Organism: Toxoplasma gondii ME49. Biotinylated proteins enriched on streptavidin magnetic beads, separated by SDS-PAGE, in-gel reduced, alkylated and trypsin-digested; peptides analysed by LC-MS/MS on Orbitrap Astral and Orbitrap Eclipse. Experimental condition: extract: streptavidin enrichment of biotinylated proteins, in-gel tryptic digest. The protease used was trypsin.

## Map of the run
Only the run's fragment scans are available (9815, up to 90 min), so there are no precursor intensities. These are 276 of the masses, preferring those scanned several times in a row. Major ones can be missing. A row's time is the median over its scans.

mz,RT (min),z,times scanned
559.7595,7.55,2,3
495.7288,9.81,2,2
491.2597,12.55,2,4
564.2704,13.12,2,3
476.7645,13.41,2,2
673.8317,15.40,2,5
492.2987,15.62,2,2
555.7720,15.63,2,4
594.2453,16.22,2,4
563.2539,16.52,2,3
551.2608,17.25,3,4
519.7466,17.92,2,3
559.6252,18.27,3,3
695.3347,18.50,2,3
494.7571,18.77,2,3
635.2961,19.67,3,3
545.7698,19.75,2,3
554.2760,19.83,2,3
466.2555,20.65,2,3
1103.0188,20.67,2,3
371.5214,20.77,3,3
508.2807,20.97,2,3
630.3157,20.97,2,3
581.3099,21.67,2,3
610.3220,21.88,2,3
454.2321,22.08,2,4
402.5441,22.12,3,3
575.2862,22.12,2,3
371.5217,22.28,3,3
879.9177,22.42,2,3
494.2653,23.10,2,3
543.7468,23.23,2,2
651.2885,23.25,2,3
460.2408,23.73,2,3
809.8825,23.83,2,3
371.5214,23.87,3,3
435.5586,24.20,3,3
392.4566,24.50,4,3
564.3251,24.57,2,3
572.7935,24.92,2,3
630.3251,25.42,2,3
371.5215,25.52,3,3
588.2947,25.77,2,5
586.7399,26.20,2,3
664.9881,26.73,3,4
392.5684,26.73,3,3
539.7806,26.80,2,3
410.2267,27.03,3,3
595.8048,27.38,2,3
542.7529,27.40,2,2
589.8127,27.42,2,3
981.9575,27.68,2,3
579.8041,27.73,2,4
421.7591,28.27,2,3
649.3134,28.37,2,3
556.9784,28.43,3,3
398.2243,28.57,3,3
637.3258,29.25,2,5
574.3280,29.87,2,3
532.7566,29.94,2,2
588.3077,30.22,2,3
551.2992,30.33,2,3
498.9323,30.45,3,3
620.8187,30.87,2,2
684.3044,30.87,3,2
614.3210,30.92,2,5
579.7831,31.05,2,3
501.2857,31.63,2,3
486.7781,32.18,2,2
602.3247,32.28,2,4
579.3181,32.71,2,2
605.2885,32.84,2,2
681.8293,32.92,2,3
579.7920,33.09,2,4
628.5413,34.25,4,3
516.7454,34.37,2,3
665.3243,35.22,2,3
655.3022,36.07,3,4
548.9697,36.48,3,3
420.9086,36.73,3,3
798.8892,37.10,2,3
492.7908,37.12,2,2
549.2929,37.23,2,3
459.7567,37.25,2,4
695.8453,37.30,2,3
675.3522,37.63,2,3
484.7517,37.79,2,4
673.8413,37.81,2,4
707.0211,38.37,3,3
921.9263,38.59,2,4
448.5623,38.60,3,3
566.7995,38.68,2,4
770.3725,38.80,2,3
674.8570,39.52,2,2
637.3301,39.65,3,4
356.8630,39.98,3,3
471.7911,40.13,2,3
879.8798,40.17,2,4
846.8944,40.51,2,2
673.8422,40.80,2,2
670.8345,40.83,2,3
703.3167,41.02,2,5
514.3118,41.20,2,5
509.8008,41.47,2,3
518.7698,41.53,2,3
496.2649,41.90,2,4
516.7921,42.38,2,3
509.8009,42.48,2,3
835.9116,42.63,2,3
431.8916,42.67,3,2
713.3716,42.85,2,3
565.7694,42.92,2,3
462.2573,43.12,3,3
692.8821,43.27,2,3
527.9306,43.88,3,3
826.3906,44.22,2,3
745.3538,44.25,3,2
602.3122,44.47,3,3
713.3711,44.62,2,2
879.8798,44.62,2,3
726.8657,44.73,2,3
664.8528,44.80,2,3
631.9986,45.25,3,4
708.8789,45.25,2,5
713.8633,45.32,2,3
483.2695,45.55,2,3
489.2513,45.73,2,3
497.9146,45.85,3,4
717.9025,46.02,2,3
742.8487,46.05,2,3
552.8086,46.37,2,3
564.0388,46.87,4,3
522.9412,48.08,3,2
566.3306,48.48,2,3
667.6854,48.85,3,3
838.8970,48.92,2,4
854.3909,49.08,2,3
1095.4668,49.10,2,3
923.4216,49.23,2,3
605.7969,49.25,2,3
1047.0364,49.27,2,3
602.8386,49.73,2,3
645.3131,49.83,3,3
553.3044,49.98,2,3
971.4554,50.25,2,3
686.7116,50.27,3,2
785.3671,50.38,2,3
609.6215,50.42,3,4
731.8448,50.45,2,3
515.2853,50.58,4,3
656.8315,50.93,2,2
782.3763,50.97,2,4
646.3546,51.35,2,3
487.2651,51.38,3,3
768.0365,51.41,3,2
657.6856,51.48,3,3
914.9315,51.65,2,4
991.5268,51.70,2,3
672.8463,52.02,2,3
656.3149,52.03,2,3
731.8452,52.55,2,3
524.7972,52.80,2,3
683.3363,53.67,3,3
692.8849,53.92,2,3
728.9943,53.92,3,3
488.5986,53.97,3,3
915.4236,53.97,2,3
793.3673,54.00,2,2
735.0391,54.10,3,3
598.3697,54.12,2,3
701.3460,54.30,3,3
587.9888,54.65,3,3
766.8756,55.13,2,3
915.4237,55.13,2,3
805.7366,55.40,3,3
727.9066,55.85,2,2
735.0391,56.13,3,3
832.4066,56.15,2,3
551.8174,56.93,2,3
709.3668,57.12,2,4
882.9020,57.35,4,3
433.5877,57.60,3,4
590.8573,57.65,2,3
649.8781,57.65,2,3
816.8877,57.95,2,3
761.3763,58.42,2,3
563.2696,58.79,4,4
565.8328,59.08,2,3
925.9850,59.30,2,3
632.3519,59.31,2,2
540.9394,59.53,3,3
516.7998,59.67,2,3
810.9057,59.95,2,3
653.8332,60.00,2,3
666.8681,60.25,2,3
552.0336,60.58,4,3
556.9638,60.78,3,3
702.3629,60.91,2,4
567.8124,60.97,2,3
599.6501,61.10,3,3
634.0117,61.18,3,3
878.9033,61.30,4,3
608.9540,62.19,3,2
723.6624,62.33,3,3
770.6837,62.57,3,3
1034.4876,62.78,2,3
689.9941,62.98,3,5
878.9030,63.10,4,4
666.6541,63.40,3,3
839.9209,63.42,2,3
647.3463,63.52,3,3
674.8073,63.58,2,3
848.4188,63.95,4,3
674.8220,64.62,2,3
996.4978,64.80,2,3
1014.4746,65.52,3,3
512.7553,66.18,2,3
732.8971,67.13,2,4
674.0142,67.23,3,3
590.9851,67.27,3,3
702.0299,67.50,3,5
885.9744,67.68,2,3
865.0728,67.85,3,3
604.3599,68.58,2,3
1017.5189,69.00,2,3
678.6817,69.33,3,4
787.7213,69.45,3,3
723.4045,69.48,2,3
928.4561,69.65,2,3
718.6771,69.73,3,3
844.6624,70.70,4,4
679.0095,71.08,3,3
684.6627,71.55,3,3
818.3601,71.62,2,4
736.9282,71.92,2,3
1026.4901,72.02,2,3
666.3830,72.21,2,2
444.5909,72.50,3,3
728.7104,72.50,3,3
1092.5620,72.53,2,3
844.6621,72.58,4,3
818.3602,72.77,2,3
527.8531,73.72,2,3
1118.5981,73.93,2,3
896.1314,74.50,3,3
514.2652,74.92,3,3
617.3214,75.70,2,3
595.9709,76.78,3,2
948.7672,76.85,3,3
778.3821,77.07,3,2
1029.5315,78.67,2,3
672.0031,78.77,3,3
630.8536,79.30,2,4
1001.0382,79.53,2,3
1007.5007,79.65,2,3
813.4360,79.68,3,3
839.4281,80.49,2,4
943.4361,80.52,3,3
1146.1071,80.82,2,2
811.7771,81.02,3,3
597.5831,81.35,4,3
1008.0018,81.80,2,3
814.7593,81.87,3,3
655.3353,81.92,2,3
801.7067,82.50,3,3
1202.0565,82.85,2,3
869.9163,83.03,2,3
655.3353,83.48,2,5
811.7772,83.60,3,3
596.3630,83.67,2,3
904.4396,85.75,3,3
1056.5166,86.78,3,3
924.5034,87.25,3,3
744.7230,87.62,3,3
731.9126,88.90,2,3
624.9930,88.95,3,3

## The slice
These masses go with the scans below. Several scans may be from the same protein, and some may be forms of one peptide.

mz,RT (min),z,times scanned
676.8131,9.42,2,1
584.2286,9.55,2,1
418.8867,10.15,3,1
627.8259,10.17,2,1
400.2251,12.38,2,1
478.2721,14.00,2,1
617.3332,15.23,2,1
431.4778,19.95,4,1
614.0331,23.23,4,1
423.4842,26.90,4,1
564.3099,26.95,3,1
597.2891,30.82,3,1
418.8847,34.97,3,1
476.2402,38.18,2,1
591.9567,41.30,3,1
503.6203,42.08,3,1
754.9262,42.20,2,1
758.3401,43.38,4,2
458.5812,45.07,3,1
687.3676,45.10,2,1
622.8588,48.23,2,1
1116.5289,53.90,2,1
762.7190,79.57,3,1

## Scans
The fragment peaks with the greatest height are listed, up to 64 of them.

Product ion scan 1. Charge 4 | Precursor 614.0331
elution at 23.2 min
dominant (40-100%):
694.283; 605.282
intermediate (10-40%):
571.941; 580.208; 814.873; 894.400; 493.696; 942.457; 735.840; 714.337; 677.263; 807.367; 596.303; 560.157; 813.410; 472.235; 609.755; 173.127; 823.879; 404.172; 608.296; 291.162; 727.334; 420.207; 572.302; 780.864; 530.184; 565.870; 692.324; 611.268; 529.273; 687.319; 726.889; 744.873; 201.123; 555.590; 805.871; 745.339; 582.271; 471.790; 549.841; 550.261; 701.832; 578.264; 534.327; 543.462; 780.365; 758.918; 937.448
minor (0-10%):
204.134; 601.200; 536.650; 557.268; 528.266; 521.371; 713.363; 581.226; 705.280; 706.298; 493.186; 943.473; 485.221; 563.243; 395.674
Rank 1: LREEADVEKDDTSASLNC[+57.0215]ESGK (good, 90%)
What each peak is:
204.13  y(2)
291.16  y(3)
395.67  y(7)-NH3++
420.21  y(4)
677.26  y(6)-NH3
692.32  b(12)-H2O++
694.28  y(6)
714.34  b(6)
735.84  b(13)-H2O++
780.37  b(14)++
780.86  b(14)++ iso1
807.37  y(7)
813.41  b(7)
814.87  b(15)-H2O++
823.88  b(15)++
894.40  y(8)
937.45  b(17)++
942.46  b(8)

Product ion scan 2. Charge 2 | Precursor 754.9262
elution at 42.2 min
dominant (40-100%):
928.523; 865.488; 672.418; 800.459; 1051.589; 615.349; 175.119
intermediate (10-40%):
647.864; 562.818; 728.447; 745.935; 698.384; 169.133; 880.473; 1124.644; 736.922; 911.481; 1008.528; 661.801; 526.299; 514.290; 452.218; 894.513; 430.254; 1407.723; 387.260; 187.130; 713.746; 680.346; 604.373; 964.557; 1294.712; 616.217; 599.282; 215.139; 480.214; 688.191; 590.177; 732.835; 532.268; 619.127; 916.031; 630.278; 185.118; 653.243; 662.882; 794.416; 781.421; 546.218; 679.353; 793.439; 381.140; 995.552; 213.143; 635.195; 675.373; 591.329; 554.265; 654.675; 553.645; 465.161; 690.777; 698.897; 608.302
Rank 1: LTSGVSVHLTPLER (firm, 99%)
What each peak is:
175.12  y(1)
215.14  b(2)
526.30  y(9)++
615.35  y(5)
647.86  y(12)++
698.38  y(13)++
781.42  b(8)
865.49  y(7)
964.56  y(8)
995.55  b(10)
1051.59  y(9)
1294.71  y(12)

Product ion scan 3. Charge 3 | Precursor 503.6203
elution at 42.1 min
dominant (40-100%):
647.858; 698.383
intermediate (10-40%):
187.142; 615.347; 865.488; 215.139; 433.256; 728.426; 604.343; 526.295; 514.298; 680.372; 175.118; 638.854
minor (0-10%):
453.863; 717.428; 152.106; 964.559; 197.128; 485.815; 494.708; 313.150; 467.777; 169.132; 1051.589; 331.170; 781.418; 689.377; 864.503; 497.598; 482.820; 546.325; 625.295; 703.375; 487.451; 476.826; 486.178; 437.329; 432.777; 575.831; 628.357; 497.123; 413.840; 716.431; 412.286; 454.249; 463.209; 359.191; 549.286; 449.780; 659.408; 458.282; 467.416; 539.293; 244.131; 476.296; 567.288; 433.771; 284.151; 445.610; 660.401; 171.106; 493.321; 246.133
Same neutral mass as scan 2, in a different charge state and at about the same time. Recurring here: that scan's y(1), y(5), y(7), y(8), y(9), y(9)++, y(12)++ and y(13)++.
Rank 1: LTSGVSVHLTPLER (firm, 99%)
What each peak is:
175.12  y(1)
187.14  a(2)
197.13  b(2)-H2O
215.14  b(2)
244.13  int. SGV
359.19  b(4)
514.30  y(4)
526.30  y(9)++
575.83  y(10)++
604.34  y(11)++
615.35  y(5)
638.85  y(12)-H2O++
647.86  y(12)++
689.38  y(13)-H2O++
698.38  y(13)++
728.43  y(6)
781.42  b(8)
865.49  y(7)
964.56  y(8)
1051.59  y(9)

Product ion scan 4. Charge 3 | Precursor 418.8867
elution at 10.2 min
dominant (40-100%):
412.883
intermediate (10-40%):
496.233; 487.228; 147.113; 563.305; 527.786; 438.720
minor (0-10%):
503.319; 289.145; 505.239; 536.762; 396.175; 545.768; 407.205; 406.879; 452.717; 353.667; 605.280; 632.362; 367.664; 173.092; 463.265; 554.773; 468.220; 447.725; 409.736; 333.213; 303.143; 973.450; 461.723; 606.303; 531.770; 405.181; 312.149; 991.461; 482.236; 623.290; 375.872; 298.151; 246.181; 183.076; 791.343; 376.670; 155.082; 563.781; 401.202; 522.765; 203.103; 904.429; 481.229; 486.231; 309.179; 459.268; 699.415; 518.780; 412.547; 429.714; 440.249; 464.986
Rank 1: EAERHEGISVK (firm, 99%)
What each peak is:
147.11  y(1)
173.09  a(2)
183.08  b(2)-H2O
246.18  y(2)
303.14  b(5)-H2O++
309.18  y(8)+++
312.15  b(5)++
333.21  y(3)
367.66  b(6)-H2O++
375.87  y(10)+++
376.67  b(6)++
396.18  b(7)-H2O++
405.18  b(7)++
412.88  prec-H2O+++
452.72  b(8)-H2O++
461.72  b(8)++
463.27  y(8)++
468.22  b(4)-H2O
486.23  b(4)
496.23  b(9)-H2O++
503.32  y(5)
505.24  b(9)++
518.78  y(9)-H2O++
527.79  y(9)++
545.77  b(10)-H2O++
554.77  b(10)++
563.31  y(10)++
605.28  b(5)-H2O
623.29  b(5)
632.36  y(6)
791.34  b(7)-H2O
904.43  b(8)-H2O
991.46  b(9)-H2O

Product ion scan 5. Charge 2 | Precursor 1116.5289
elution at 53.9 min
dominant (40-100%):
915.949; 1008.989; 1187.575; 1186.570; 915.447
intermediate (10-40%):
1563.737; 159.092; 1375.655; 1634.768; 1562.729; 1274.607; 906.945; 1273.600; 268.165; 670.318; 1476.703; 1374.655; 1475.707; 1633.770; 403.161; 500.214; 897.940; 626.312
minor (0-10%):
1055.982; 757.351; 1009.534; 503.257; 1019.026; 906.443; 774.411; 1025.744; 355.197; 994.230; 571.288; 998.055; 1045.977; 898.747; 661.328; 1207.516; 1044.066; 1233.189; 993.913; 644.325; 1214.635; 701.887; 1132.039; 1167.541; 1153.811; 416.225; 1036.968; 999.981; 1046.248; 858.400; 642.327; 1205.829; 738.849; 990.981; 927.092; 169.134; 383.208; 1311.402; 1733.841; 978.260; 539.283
Rank 1: SEWPVASTTSPAEDLASSGSPR (firm, 99%)
What each peak is:
159.09  immonium W
268.17  int. PVA
355.20  int. PVAS
383.21  int. WPV
403.16  b(3)
416.23  y(4)
500.21  b(4)
503.26  y(5)
642.33  a(6)
661.33  y(7)
670.32  b(6)
757.35  b(7)
774.41  y(8)
858.40  b(8)
906.44  y(19)-H2O++
915.45  y(19)++
999.98  y(20)-NH3++
1186.57  y(12)
1187.58  y(12) iso1
1273.60  y(13)
1274.61  y(13) iso1
1374.66  y(14)
1375.66  y(14) iso1
1475.71  y(15)
1476.70  y(15) iso1
1562.73  y(16)
1563.74  y(16) iso1
1633.77  y(17)
1634.77  y(17) iso1

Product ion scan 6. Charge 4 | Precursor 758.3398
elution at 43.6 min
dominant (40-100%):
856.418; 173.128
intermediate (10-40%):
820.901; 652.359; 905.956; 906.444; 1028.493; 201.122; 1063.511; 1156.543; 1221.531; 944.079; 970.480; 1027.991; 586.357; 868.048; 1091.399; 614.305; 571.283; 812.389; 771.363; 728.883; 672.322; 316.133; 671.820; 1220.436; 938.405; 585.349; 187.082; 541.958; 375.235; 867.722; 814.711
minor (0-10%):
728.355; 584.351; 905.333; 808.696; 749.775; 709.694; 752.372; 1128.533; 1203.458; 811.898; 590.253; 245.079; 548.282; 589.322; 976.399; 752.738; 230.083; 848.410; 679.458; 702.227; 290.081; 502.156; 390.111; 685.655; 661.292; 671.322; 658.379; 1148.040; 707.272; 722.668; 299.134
Rank 1: TVDNC[+57.0215]EGEADEVAQGLDTHREDVDVTR (firm, 99%)
What each peak is:
173.13  a(2)
201.12  b(2)
245.08  int. DE
290.08  int. C[+57.0215]E
375.24  y(3)
571.28  y(15)+++
589.32  y(5)
614.31  y(10)++
671.82  y(11)++
672.32  y(11)++ iso1
685.66  y(18)+++
728.36  y(12)++
771.36  y(21)+++
811.90  y(14)-H2O++
812.39  y(14)-NH3++
820.90  y(14)++
856.42  y(15)++
867.72  y(23)+++
905.33  b(8)
905.96  y(16)++
944.08  y(25)+++
970.48  y(17)++
1027.99  y(18)++
1028.49  y(18)++ iso1
1063.51  y(19)++
1091.40  b(10)
1148.04  y(21)-NH3++
1156.54  y(21)++
1220.44  b(11)

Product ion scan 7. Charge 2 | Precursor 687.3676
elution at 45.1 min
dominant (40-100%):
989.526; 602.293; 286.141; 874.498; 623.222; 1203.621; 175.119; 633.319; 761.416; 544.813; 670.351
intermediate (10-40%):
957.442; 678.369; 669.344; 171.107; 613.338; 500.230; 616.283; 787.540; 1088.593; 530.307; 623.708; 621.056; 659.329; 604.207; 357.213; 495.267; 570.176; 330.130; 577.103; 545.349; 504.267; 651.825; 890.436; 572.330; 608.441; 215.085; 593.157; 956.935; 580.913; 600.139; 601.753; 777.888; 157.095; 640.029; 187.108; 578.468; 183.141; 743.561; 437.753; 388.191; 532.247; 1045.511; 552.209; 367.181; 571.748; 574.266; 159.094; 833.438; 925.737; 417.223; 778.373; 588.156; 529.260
Rank 1: AVDVDLKELTDR (firm, 99%)
What each peak is:
175.12  y(1)
286.14  b(3)
330.13  int. DVD
357.21  int. DLK
437.75  y(7)++
495.27  y(8)++
500.23  b(5)
633.32  y(5)
761.42  y(6)
874.50  y(7)
989.53  y(8)
1088.59  y(9)
1203.62  y(10)

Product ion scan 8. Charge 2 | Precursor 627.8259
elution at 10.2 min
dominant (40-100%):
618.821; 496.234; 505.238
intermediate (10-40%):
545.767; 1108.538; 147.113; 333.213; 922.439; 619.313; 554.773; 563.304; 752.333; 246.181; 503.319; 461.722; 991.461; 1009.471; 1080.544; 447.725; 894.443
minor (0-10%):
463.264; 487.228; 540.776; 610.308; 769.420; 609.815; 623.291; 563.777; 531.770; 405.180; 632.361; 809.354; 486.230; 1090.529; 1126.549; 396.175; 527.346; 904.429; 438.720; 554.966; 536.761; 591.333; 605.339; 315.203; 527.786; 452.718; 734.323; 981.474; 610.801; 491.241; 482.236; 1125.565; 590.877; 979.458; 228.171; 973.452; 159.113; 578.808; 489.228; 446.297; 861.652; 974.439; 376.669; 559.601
The same neutral mass as scan 4, in a different charge state and at about the same time. Recurring here: scan 4's y(1), y(2), y(3), y(5), y(6), y(8)++, y(9)++ and y(10)++.
Rank 1: EAERHEGISVK (firm, 99%)
What each peak is:
147.11  y(1)
228.17  y(2)-H2O
246.18  y(2)
315.20  y(3)-H2O
333.21  y(3)
376.67  b(6)++
396.18  b(7)-H2O++
405.18  b(7)++
446.30  y(4)
452.72  b(8)-H2O++
461.72  b(8)++
463.26  y(8)++
486.23  b(4)
496.23  b(9)-H2O++
503.32  y(5)
505.24  b(9)++
527.79  y(9)++
545.77  b(10)-H2O++
554.77  b(10)++
563.30  y(10)++
618.82  prec-H2O++
619.31  prec-NH3++
623.29  b(5)
632.36  y(6)
734.32  b(6)-H2O
752.33  b(6)
769.42  y(7)
809.35  b(7)
894.44  a(8)
904.43  b(8)-H2O
922.44  b(8)
981.47  a(9)
991.46  b(9)-H2O
1009.47  b(9)
1080.54  a(10)
1090.53  b(10)-H2O
1108.54  b(10)

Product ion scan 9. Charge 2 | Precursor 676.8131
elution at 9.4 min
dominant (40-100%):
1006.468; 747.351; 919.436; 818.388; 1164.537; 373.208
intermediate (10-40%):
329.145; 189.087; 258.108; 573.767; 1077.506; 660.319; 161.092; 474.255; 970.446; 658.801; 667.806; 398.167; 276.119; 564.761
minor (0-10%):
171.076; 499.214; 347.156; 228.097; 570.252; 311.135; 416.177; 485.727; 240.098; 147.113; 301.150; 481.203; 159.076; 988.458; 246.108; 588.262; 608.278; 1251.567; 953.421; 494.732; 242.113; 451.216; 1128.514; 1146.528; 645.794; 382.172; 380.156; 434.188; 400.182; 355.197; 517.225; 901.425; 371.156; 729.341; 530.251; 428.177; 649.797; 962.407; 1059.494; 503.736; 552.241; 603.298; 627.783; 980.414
Rank 1: TSSASTASGETPEK (firm, 99%)
What each peak is:
147.11  y(1)
159.08  int. SA
161.09  a(2)
171.08  b(2)-H2O
189.09  b(2)
228.10  int. SSA-H2O
246.11  int. SSA
258.11  b(3)-H2O
276.12  b(3)
329.15  b(4)-H2O
347.16  b(4)
355.20  y(3)-H2O
373.21  y(3)
416.18  b(5)-H2O
434.19  b(5)
451.22  y(9)-H2O++
474.26  y(4)
494.73  y(10)-H2O++
503.74  y(10)++
517.23  b(6)-H2O
530.25  y(11)-H2O++
573.77  y(12)-H2O++
588.26  b(7)-H2O
603.30  y(5)
660.32  y(6)
667.81  prec-H2O++
729.34  y(7)-H2O
747.35  y(7)
818.39  y(8)
901.43  y(9)-H2O
919.44  y(9)
962.41  b(11)-H2O
980.41  b(11)
988.46  y(10)-H2O
1006.47  y(10)
1059.49  y(11)-H2O
1077.51  y(11)
1146.53  y(12)-H2O
1164.54  y(12)
1251.57  y(13)

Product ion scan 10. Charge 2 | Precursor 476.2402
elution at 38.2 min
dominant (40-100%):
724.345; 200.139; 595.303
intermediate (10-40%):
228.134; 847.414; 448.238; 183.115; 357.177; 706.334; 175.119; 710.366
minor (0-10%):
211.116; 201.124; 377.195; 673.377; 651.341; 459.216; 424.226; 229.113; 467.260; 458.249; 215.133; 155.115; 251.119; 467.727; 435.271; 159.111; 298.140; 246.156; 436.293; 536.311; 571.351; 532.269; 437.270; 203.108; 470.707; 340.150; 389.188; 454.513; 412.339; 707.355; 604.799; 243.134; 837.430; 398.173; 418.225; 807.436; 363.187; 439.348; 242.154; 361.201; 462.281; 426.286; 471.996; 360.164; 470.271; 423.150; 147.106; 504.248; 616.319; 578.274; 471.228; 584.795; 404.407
Rank 1: NLEFAMAR (firm, 99%)
What each peak is:
175.12  y(1)
200.14  a(2)
228.13  b(2)
243.13  int. LE
246.16  y(2)
340.15  b(3)-NH3
357.18  b(3)
377.20  y(3)
448.24  y(4)
467.73  prec-NH3++
504.25  b(4)
578.27  y(5)-NH3
595.30  y(5)
724.35  y(6)
837.43  y(7)

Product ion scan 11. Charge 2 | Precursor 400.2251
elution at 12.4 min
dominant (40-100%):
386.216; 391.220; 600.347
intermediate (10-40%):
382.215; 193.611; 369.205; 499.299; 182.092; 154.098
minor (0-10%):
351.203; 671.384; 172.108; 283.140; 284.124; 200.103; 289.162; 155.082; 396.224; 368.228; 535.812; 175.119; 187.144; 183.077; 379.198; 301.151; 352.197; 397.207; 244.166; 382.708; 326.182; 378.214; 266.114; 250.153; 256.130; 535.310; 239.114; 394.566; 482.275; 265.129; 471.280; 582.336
Rank 1: QATLPGGR (firm, 99%)
What each peak is:
155.08  int. PG
172.11  a(2)
175.12  y(1)
182.09  b(2)-H2O
183.08  b(2)-NH3
193.61  y(4)++
200.10  b(2)
250.15  y(5)++
283.14  b(3)-H2O
284.12  b(3)-NH3
289.16  y(3)
301.15  b(3)
386.22  y(4)
391.22  prec-H2O++
396.22  b(4)-H2O
397.21  b(4)-NH3
482.28  y(5)-NH3
499.30  y(5)
582.34  y(6)-H2O
600.35  y(6)
671.38  y(7)

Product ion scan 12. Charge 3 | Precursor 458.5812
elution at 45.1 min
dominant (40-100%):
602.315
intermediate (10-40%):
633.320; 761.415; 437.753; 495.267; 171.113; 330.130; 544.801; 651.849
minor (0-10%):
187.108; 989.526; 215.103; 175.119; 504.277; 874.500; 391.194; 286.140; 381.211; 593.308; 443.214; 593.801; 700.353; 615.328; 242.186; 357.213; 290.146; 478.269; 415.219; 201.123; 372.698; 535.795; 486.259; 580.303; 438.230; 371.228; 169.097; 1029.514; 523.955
The same neutral mass as scan 7, at another charge and at about the same time. The peaks in common include scan 7's b(3), y(1), y(5), y(6), y(7), y(7)++, y(8) and y(8)++.
Rank 1: AVDVDLKELTDR (firm, 99%)
What each peak is:
171.11  b(2)
175.12  y(1)
187.11  int. VD-CO
215.10  int. VD
242.19  int. LK
286.14  b(3)
290.15  y(2)
330.13  int. DVD
357.21  int. DLK
371.23  int. LKE
372.70  y(6)-NH3++
381.21  y(6)++
391.19  y(3)
437.75  y(7)++
443.21  int. DVDL
486.26  int. DLKE
495.27  y(8)++
504.28  y(4)
535.80  y(9)-H2O++
544.80  y(9)++
593.31  y(10)-H2O++
593.80  y(10)-NH3++
602.32  y(10)++
633.32  y(5)
651.85  y(11)++
761.42  y(6)
874.50  y(7)
989.53  y(8)

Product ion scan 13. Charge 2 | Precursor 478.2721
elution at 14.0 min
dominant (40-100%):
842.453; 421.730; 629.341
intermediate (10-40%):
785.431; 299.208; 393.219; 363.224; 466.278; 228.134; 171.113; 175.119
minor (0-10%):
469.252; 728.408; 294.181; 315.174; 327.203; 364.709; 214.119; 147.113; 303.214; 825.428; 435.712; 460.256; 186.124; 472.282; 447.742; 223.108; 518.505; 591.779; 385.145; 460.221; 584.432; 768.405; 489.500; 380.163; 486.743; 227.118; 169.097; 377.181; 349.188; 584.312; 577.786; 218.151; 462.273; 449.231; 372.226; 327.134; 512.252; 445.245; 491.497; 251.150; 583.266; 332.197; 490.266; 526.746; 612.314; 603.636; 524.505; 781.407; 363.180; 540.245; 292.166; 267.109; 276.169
Rank 1: IGGVYYKR (firm, 99%)
What each peak is:
171.11  b(2)
175.12  y(1)
214.12  int. GGV
228.13  b(3)
292.17  int. YK
299.21  a(4)
303.21  y(2)
315.17  y(4)++
327.13  int. YY
327.20  b(4)
364.71  y(5)++
377.18  int. GGVY
393.22  y(6)++
421.73  y(7)++
462.27  a(5)
466.28  y(3)
490.27  b(5)
612.31  y(4)-NH3
629.34  y(4)
728.41  y(5)
768.41  y(6)-NH3
785.43  y(6)
825.43  y(7)-NH3
842.45  y(7)

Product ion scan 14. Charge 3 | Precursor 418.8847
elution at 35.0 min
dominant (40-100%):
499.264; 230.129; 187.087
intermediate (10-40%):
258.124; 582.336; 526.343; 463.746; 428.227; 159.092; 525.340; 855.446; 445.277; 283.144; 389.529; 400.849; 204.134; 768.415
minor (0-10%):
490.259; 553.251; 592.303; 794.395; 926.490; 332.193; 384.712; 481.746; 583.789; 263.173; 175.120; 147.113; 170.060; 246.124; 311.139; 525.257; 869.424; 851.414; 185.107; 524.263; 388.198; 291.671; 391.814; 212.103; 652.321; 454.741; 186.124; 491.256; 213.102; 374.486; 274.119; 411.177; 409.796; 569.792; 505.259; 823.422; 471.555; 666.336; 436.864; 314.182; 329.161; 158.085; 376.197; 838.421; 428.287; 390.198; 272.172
Rank 1: AWAASWHIQGK (firm, 99%)
What each peak is:
147.11  y(1)
158.09  y(3)-NH3++
159.09  immonium W
186.12  y(2)-H2O
204.13  y(2)
230.13  a(2)
246.12  int. SW-CO
258.12  b(2)
274.12  int. SW
291.67  y(5)++
314.18  y(3)-H2O
329.16  b(3)
332.19  y(3)
376.20  y(6)-NH3++
384.71  y(6)++
411.18  int. SWH
428.23  y(7)++
445.28  y(4)
454.74  y(8)-H2O++
463.75  y(8)++
490.26  y(9)-H2O++
499.26  y(9)++
524.26  int. SWHI
582.34  y(5)
583.79  y(10)-NH3++
592.30  y(10)++
768.42  y(6)
838.42  y(7)-NH3
855.45  y(7)
926.49  y(8)

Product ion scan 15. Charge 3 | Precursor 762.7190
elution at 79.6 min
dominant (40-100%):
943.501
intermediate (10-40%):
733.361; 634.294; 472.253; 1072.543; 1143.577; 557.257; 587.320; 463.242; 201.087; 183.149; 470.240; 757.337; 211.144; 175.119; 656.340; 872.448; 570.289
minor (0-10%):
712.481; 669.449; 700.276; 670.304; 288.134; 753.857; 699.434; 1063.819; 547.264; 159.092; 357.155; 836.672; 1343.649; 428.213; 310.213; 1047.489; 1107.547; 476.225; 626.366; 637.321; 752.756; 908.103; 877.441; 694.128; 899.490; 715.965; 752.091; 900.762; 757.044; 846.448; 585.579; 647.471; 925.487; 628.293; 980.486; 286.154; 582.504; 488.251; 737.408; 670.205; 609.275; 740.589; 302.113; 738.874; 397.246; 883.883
Rank 1: WTSLVSPTAAEAEPLVSAWDR (firm, 99%)
What each peak is:
159.09  immonium W
175.12  y(1)
183.15  int. PL-CO
201.09  int. AE
211.14  int. PL
288.13  b(2)
302.11  int. WD
310.21  int. PLV
357.16  b(3)-H2O
397.25  int. LVSP
470.24  b(4)-H2O
472.25  y(8)++
476.23  y(3)
488.25  b(4)
547.26  y(4)
587.32  b(5)
634.29  y(5)
656.34  b(6)-H2O
733.36  y(6)
757.04  prec-NH3+++
846.45  y(7)
872.45  b(8)
925.49  b(9)-H2O
1072.54  y(9)
1143.58  b(11)
1343.65  b(13)

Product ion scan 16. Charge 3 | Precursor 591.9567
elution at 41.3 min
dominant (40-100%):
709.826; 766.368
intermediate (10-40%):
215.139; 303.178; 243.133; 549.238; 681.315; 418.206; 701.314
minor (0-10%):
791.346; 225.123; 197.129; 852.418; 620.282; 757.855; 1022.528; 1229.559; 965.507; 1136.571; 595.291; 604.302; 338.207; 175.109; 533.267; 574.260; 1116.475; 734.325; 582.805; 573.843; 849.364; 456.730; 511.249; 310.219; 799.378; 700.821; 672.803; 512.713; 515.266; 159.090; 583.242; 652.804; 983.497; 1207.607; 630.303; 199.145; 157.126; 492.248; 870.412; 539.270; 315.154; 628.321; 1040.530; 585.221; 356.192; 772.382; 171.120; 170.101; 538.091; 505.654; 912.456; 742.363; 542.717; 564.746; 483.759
Rank 1: ELLGGDRELGNAMDGAR (firm, 99%)
What each peak is:
215.14  a(2)
225.12  b(2)-H2O
243.13  b(2)
303.18  y(3)
338.21  b(3)-H2O
356.19  int. LGNA
418.21  y(4)
511.25  y(15)+++
595.29  y(11)++
604.30  b(12)-H2O++
620.28  y(6)
652.80  y(12)++
672.80  y(13)-NH3++
681.32  y(13)++
700.82  y(14)-H2O++
701.31  y(14)-NH3++
709.83  y(14)++
734.33  y(7)
757.86  y(15)-NH3++
766.37  y(15)++
791.35  y(8)
852.42  b(8)-H2O
965.51  b(9)-H2O
1022.53  b(10)-H2O
1040.53  b(10)
1136.57  b(11)-H2O
1207.61  b(12)-H2O

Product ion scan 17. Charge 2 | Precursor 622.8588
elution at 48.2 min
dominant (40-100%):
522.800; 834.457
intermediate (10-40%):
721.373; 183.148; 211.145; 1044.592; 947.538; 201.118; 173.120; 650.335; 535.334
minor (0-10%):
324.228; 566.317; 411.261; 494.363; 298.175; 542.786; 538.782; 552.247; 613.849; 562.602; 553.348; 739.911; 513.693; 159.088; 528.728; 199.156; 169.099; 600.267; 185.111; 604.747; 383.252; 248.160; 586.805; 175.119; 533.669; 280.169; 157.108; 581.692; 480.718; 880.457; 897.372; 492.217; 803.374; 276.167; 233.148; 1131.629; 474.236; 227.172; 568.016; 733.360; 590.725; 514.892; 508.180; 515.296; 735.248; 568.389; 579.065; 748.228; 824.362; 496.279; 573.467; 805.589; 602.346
Rank 1: LSPLLADSSLTK (firm, 99%)
What each peak is:
183.15  int. PL-CO
211.15  int. PL
248.16  y(2)
280.17  b(3)-H2O
298.18  b(3)
324.23  int. PLL
411.26  b(4)
522.80  y(10)++
566.32  y(11)++
613.85  prec-H2O++
650.34  y(6)
721.37  y(7)
834.46  y(8)
947.54  y(9)
1044.59  y(10)
1131.63  y(11)

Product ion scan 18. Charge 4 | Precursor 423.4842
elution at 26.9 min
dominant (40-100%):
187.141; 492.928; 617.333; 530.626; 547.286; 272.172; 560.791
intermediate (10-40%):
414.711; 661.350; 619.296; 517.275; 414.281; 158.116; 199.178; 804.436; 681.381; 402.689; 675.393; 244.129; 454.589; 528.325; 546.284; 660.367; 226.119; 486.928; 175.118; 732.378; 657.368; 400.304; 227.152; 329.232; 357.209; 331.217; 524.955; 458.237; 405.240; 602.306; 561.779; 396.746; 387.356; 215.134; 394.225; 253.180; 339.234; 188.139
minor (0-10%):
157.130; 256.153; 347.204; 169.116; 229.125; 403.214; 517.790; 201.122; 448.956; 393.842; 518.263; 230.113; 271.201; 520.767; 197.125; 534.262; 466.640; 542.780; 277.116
Rank 1: TLDKLSTQFEQKPR (firm, 99%)
What each peak is:
175.12  y(1)
201.12  int. LS
230.11  int. TQ
244.13  int. DK
256.15  y(4)-NH3++
272.17  y(2)
277.12  int. FE
454.59  y(11)+++
458.24  y(7)-NH3++
492.93  y(12)+++
517.28  y(8)++
528.33  y(4)
530.63  y(13)+++
560.79  y(9)++
617.33  y(10)++
657.37  y(5)
681.38  y(11)++
804.44  y(6)

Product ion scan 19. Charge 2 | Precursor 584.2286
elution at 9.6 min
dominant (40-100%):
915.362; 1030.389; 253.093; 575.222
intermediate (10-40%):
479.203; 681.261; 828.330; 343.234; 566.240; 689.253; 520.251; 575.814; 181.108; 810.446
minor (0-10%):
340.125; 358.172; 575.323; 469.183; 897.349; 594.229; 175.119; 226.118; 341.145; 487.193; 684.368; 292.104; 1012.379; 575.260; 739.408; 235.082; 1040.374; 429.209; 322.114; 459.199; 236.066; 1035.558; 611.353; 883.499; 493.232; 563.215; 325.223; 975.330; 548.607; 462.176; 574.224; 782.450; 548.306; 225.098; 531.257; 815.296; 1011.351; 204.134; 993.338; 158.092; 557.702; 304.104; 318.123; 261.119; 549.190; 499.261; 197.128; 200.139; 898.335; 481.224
Rank 1: HDSFSDGSC[+57.0215]R (firm, 99%)
What each peak is:
158.09  y(1)-NH3
175.12  y(1)
225.10  a(2)
235.08  b(2)-H2O
253.09  b(2)
318.12  y(2)-NH3
322.11  b(3)-H2O
340.13  b(3)
459.20  a(4)
462.18  y(4)-NH3
469.18  b(4)-H2O
479.20  y(4)
487.19  b(4)
574.22  b(5)
575.22  prec-H2O++
594.23  y(5)
681.26  y(6)
689.25  b(6)
815.30  b(8)-H2O
828.33  y(7)
897.35  y(8)-H2O
898.34  y(8)-NH3
915.36  y(8)
975.33  b(9)-H2O
993.34  b(9)
1012.38  y(9)-H2O
1030.39  y(9)

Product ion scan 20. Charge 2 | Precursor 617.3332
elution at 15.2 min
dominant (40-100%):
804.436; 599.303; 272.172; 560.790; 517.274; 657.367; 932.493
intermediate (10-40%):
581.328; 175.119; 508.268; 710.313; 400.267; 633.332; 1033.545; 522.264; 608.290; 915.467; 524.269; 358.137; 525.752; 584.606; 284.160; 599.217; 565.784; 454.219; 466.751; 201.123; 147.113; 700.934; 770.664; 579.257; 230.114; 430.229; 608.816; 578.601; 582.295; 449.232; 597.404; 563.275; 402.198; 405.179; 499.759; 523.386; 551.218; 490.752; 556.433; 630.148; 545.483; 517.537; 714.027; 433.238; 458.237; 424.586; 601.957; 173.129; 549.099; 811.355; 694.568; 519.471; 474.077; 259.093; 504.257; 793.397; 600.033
Against scan 18, this peptide measures about 457.26 Da lighter. Shared peaks include that scan's y(1), y(2), y(5), y(6), y(8)++ and y(9)++.
Rank 1: LSTQFEQKPR (firm, 99%)
What each peak is:
173.13  a(2)
175.12  y(1)
201.12  b(2)
230.11  int. TQ
272.17  y(2)
284.16  b(3)-H2O
400.27  y(3)
405.18  int. QFE
430.23  b(4)
458.24  y(7)-NH3++
466.75  y(7)++
508.27  y(8)-H2O++
517.27  y(8)++
560.79  y(9)++
608.82  prec-NH3++
657.37  y(5)
804.44  y(6)
915.47  y(7)-NH3
932.49  y(7)
1033.55  y(8)

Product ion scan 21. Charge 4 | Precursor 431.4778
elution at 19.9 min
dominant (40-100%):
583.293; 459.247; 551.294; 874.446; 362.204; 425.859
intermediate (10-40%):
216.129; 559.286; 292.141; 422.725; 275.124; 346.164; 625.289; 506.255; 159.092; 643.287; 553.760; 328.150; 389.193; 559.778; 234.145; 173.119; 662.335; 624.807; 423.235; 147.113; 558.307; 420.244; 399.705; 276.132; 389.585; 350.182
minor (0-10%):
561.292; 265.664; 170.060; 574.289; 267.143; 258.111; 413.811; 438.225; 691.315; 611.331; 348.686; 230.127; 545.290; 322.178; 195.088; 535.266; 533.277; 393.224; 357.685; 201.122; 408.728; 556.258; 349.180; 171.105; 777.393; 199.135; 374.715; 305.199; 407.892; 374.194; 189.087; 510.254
Rank 1: HHALVPGHPGNMLGASK (firm, 99%)
What each peak is:
147.11  y(1)
195.09  int. GH
230.13  b(4)++
234.15  y(2)
275.12  b(2)
292.14  int. PGH
328.15  b(3)-H2O
346.16  b(3)
362.20  y(4)
389.19  int. PGHP
459.25  b(4)
506.26  y(10)++
559.29  b(11)++
574.29  y(12)-H2O++
583.29  y(12)++
624.81  b(12)++
777.39  y(8)
874.45  y(9)

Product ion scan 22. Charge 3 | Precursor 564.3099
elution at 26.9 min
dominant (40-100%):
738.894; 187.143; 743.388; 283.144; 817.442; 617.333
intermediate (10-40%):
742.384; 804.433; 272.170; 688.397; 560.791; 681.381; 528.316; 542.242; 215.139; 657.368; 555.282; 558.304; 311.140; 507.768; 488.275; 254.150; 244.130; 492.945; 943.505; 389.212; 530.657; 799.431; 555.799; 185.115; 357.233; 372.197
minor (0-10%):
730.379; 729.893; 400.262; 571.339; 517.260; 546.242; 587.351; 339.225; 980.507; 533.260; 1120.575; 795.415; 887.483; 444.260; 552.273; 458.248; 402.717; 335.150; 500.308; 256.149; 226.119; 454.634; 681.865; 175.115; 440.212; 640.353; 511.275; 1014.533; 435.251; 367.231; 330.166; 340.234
The same neutral mass as scan 18, at another charge and at about the same time. Shared peaks include that scan's y(2), y(5), y(6), y(9)++, y(10)++ and y(11)++.
Rank 1: TLDKLSTQFEQKPR (firm, 99%)
What each peak is:
187.14  a(2)
215.14  b(2)
244.13  int. DK
272.17  y(2)
330.17  b(3)
400.26  y(3)
552.27  y(9)-NH3++
558.30  prec-H2O+++
560.79  y(9)++
571.34  b(5)
617.33  y(10)++
657.37  y(5)
681.38  y(11)++
729.89  y(12)-H2O++
730.38  y(12)-NH3++
738.89  y(12)++
804.43  y(6)
887.48  b(8)
1120.58  y(9)

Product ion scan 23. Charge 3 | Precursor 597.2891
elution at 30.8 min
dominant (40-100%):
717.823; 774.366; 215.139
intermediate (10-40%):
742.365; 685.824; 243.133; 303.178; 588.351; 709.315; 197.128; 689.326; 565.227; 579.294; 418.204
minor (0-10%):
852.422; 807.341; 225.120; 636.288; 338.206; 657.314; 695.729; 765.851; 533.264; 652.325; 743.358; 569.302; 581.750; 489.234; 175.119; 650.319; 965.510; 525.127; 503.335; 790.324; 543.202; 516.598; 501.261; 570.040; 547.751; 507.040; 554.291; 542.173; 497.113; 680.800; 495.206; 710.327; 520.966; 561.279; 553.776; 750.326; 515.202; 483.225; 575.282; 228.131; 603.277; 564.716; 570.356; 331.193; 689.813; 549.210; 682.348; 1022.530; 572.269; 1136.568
Compared with scan 16, the neutral mass is about 16.00 Da heavier. Recurring here: that scan's b(2), y(3) and y(4). Shifted by that mass, divided by the ion's charge: scan 16's y(7) to 750.33, y(8) to 807.34, y(14)++ to 717.82, y(15)++ to 774.37.
Rank 1: ELLGGDRELGNAM[+15.9949]DGAR (firm, 99%)
What each peak is:
175.12  y(1)
215.14  a(2)
225.12  b(2)-H2O
243.13  b(2)
303.18  y(3)
338.21  b(3)-H2O
418.20  y(4)
680.80  y(13)-NH3++
685.82  y(14)-CH4SO++
709.32  y(14)-NH3++
717.82  y(14)++
742.37  y(15)-CH4SO++
750.33  y(7)
765.85  y(15)-NH3++
774.37  y(15)++
807.34  y(8)
852.42  b(8)-H2O
965.51  b(9)-H2O
1022.53  b(10)-H2O
1136.57  b(11)-H2O

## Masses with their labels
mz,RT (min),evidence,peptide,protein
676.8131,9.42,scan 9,TSSASTASGETPEK,AP2XII1
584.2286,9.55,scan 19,HDSFSDGSC[+57.0215]R,AP2XII1
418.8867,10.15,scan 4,EAERHEGISVK,AP2XII1
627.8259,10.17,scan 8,EAERHEGISVK,AP2XII1
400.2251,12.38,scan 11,QATLPGGR,AP2XII1
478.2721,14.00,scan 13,IGGVYYKR,AP2XII1
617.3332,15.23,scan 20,LSTQFEQKPR,AP2XII1
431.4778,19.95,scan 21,HHALVPGHPGNMLGASK,AP2XII1
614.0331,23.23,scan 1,LREEADVEKDDTSASLNC[+57.0215]ESGK,AP2XII1
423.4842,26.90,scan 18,TLDKLSTQFEQKPR,AP2XII1
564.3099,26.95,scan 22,TLDKLSTQFEQKPR,AP2XII1
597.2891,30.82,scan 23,ELLGGDRELGNAM[+15.9949]DGAR,AP2XII1
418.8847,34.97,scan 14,AWAASWHIQGK,AP2XII1
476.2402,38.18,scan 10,NLEFAMAR,AP2XII1
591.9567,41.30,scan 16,ELLGGDRELGNAMDGAR,AP2XII1
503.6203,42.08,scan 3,LTSGVSVHLTPLER,AP2XII1
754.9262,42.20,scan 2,LTSGVSVHLTPLER,AP2XII1
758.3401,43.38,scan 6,TVDNC[+57.0215]EGEADEVAQGLDTHREDVDVTR,AP2XII1
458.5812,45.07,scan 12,AVDVDLKELTDR,AP2XII1
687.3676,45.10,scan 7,AVDVDLKELTDR,AP2XII1
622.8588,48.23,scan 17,LSPLLADSSLTK,AP2XII1
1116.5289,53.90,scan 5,SEWPVASTTSPAEDLASSGSPR,AP2XII1
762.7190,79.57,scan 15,WTSLVSPTAAEAEPLVSAWDR,AP2XII1

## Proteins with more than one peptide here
- Scans 1, 2, 3, 4, 5, 6, 7, 8, 9, 10, 11, 12, 13, 14, 15, 16, 17, 18, 19, 20, 21, 22 and 23: 18 peptides of AP2 domain transcription factor AP2XII-1 (AP2XII1, S8EQW3). These scans cover residues 1375-1396, 1401-1429, 1456-1463, 1525-1532, 1538-1548, 1574-1584, 1587-1603, 1687-1710, 1749-1762, 1766-1777, 1794-1828, 1851-1871, 2062-2083 and 2146-2159 of its 2282 residues.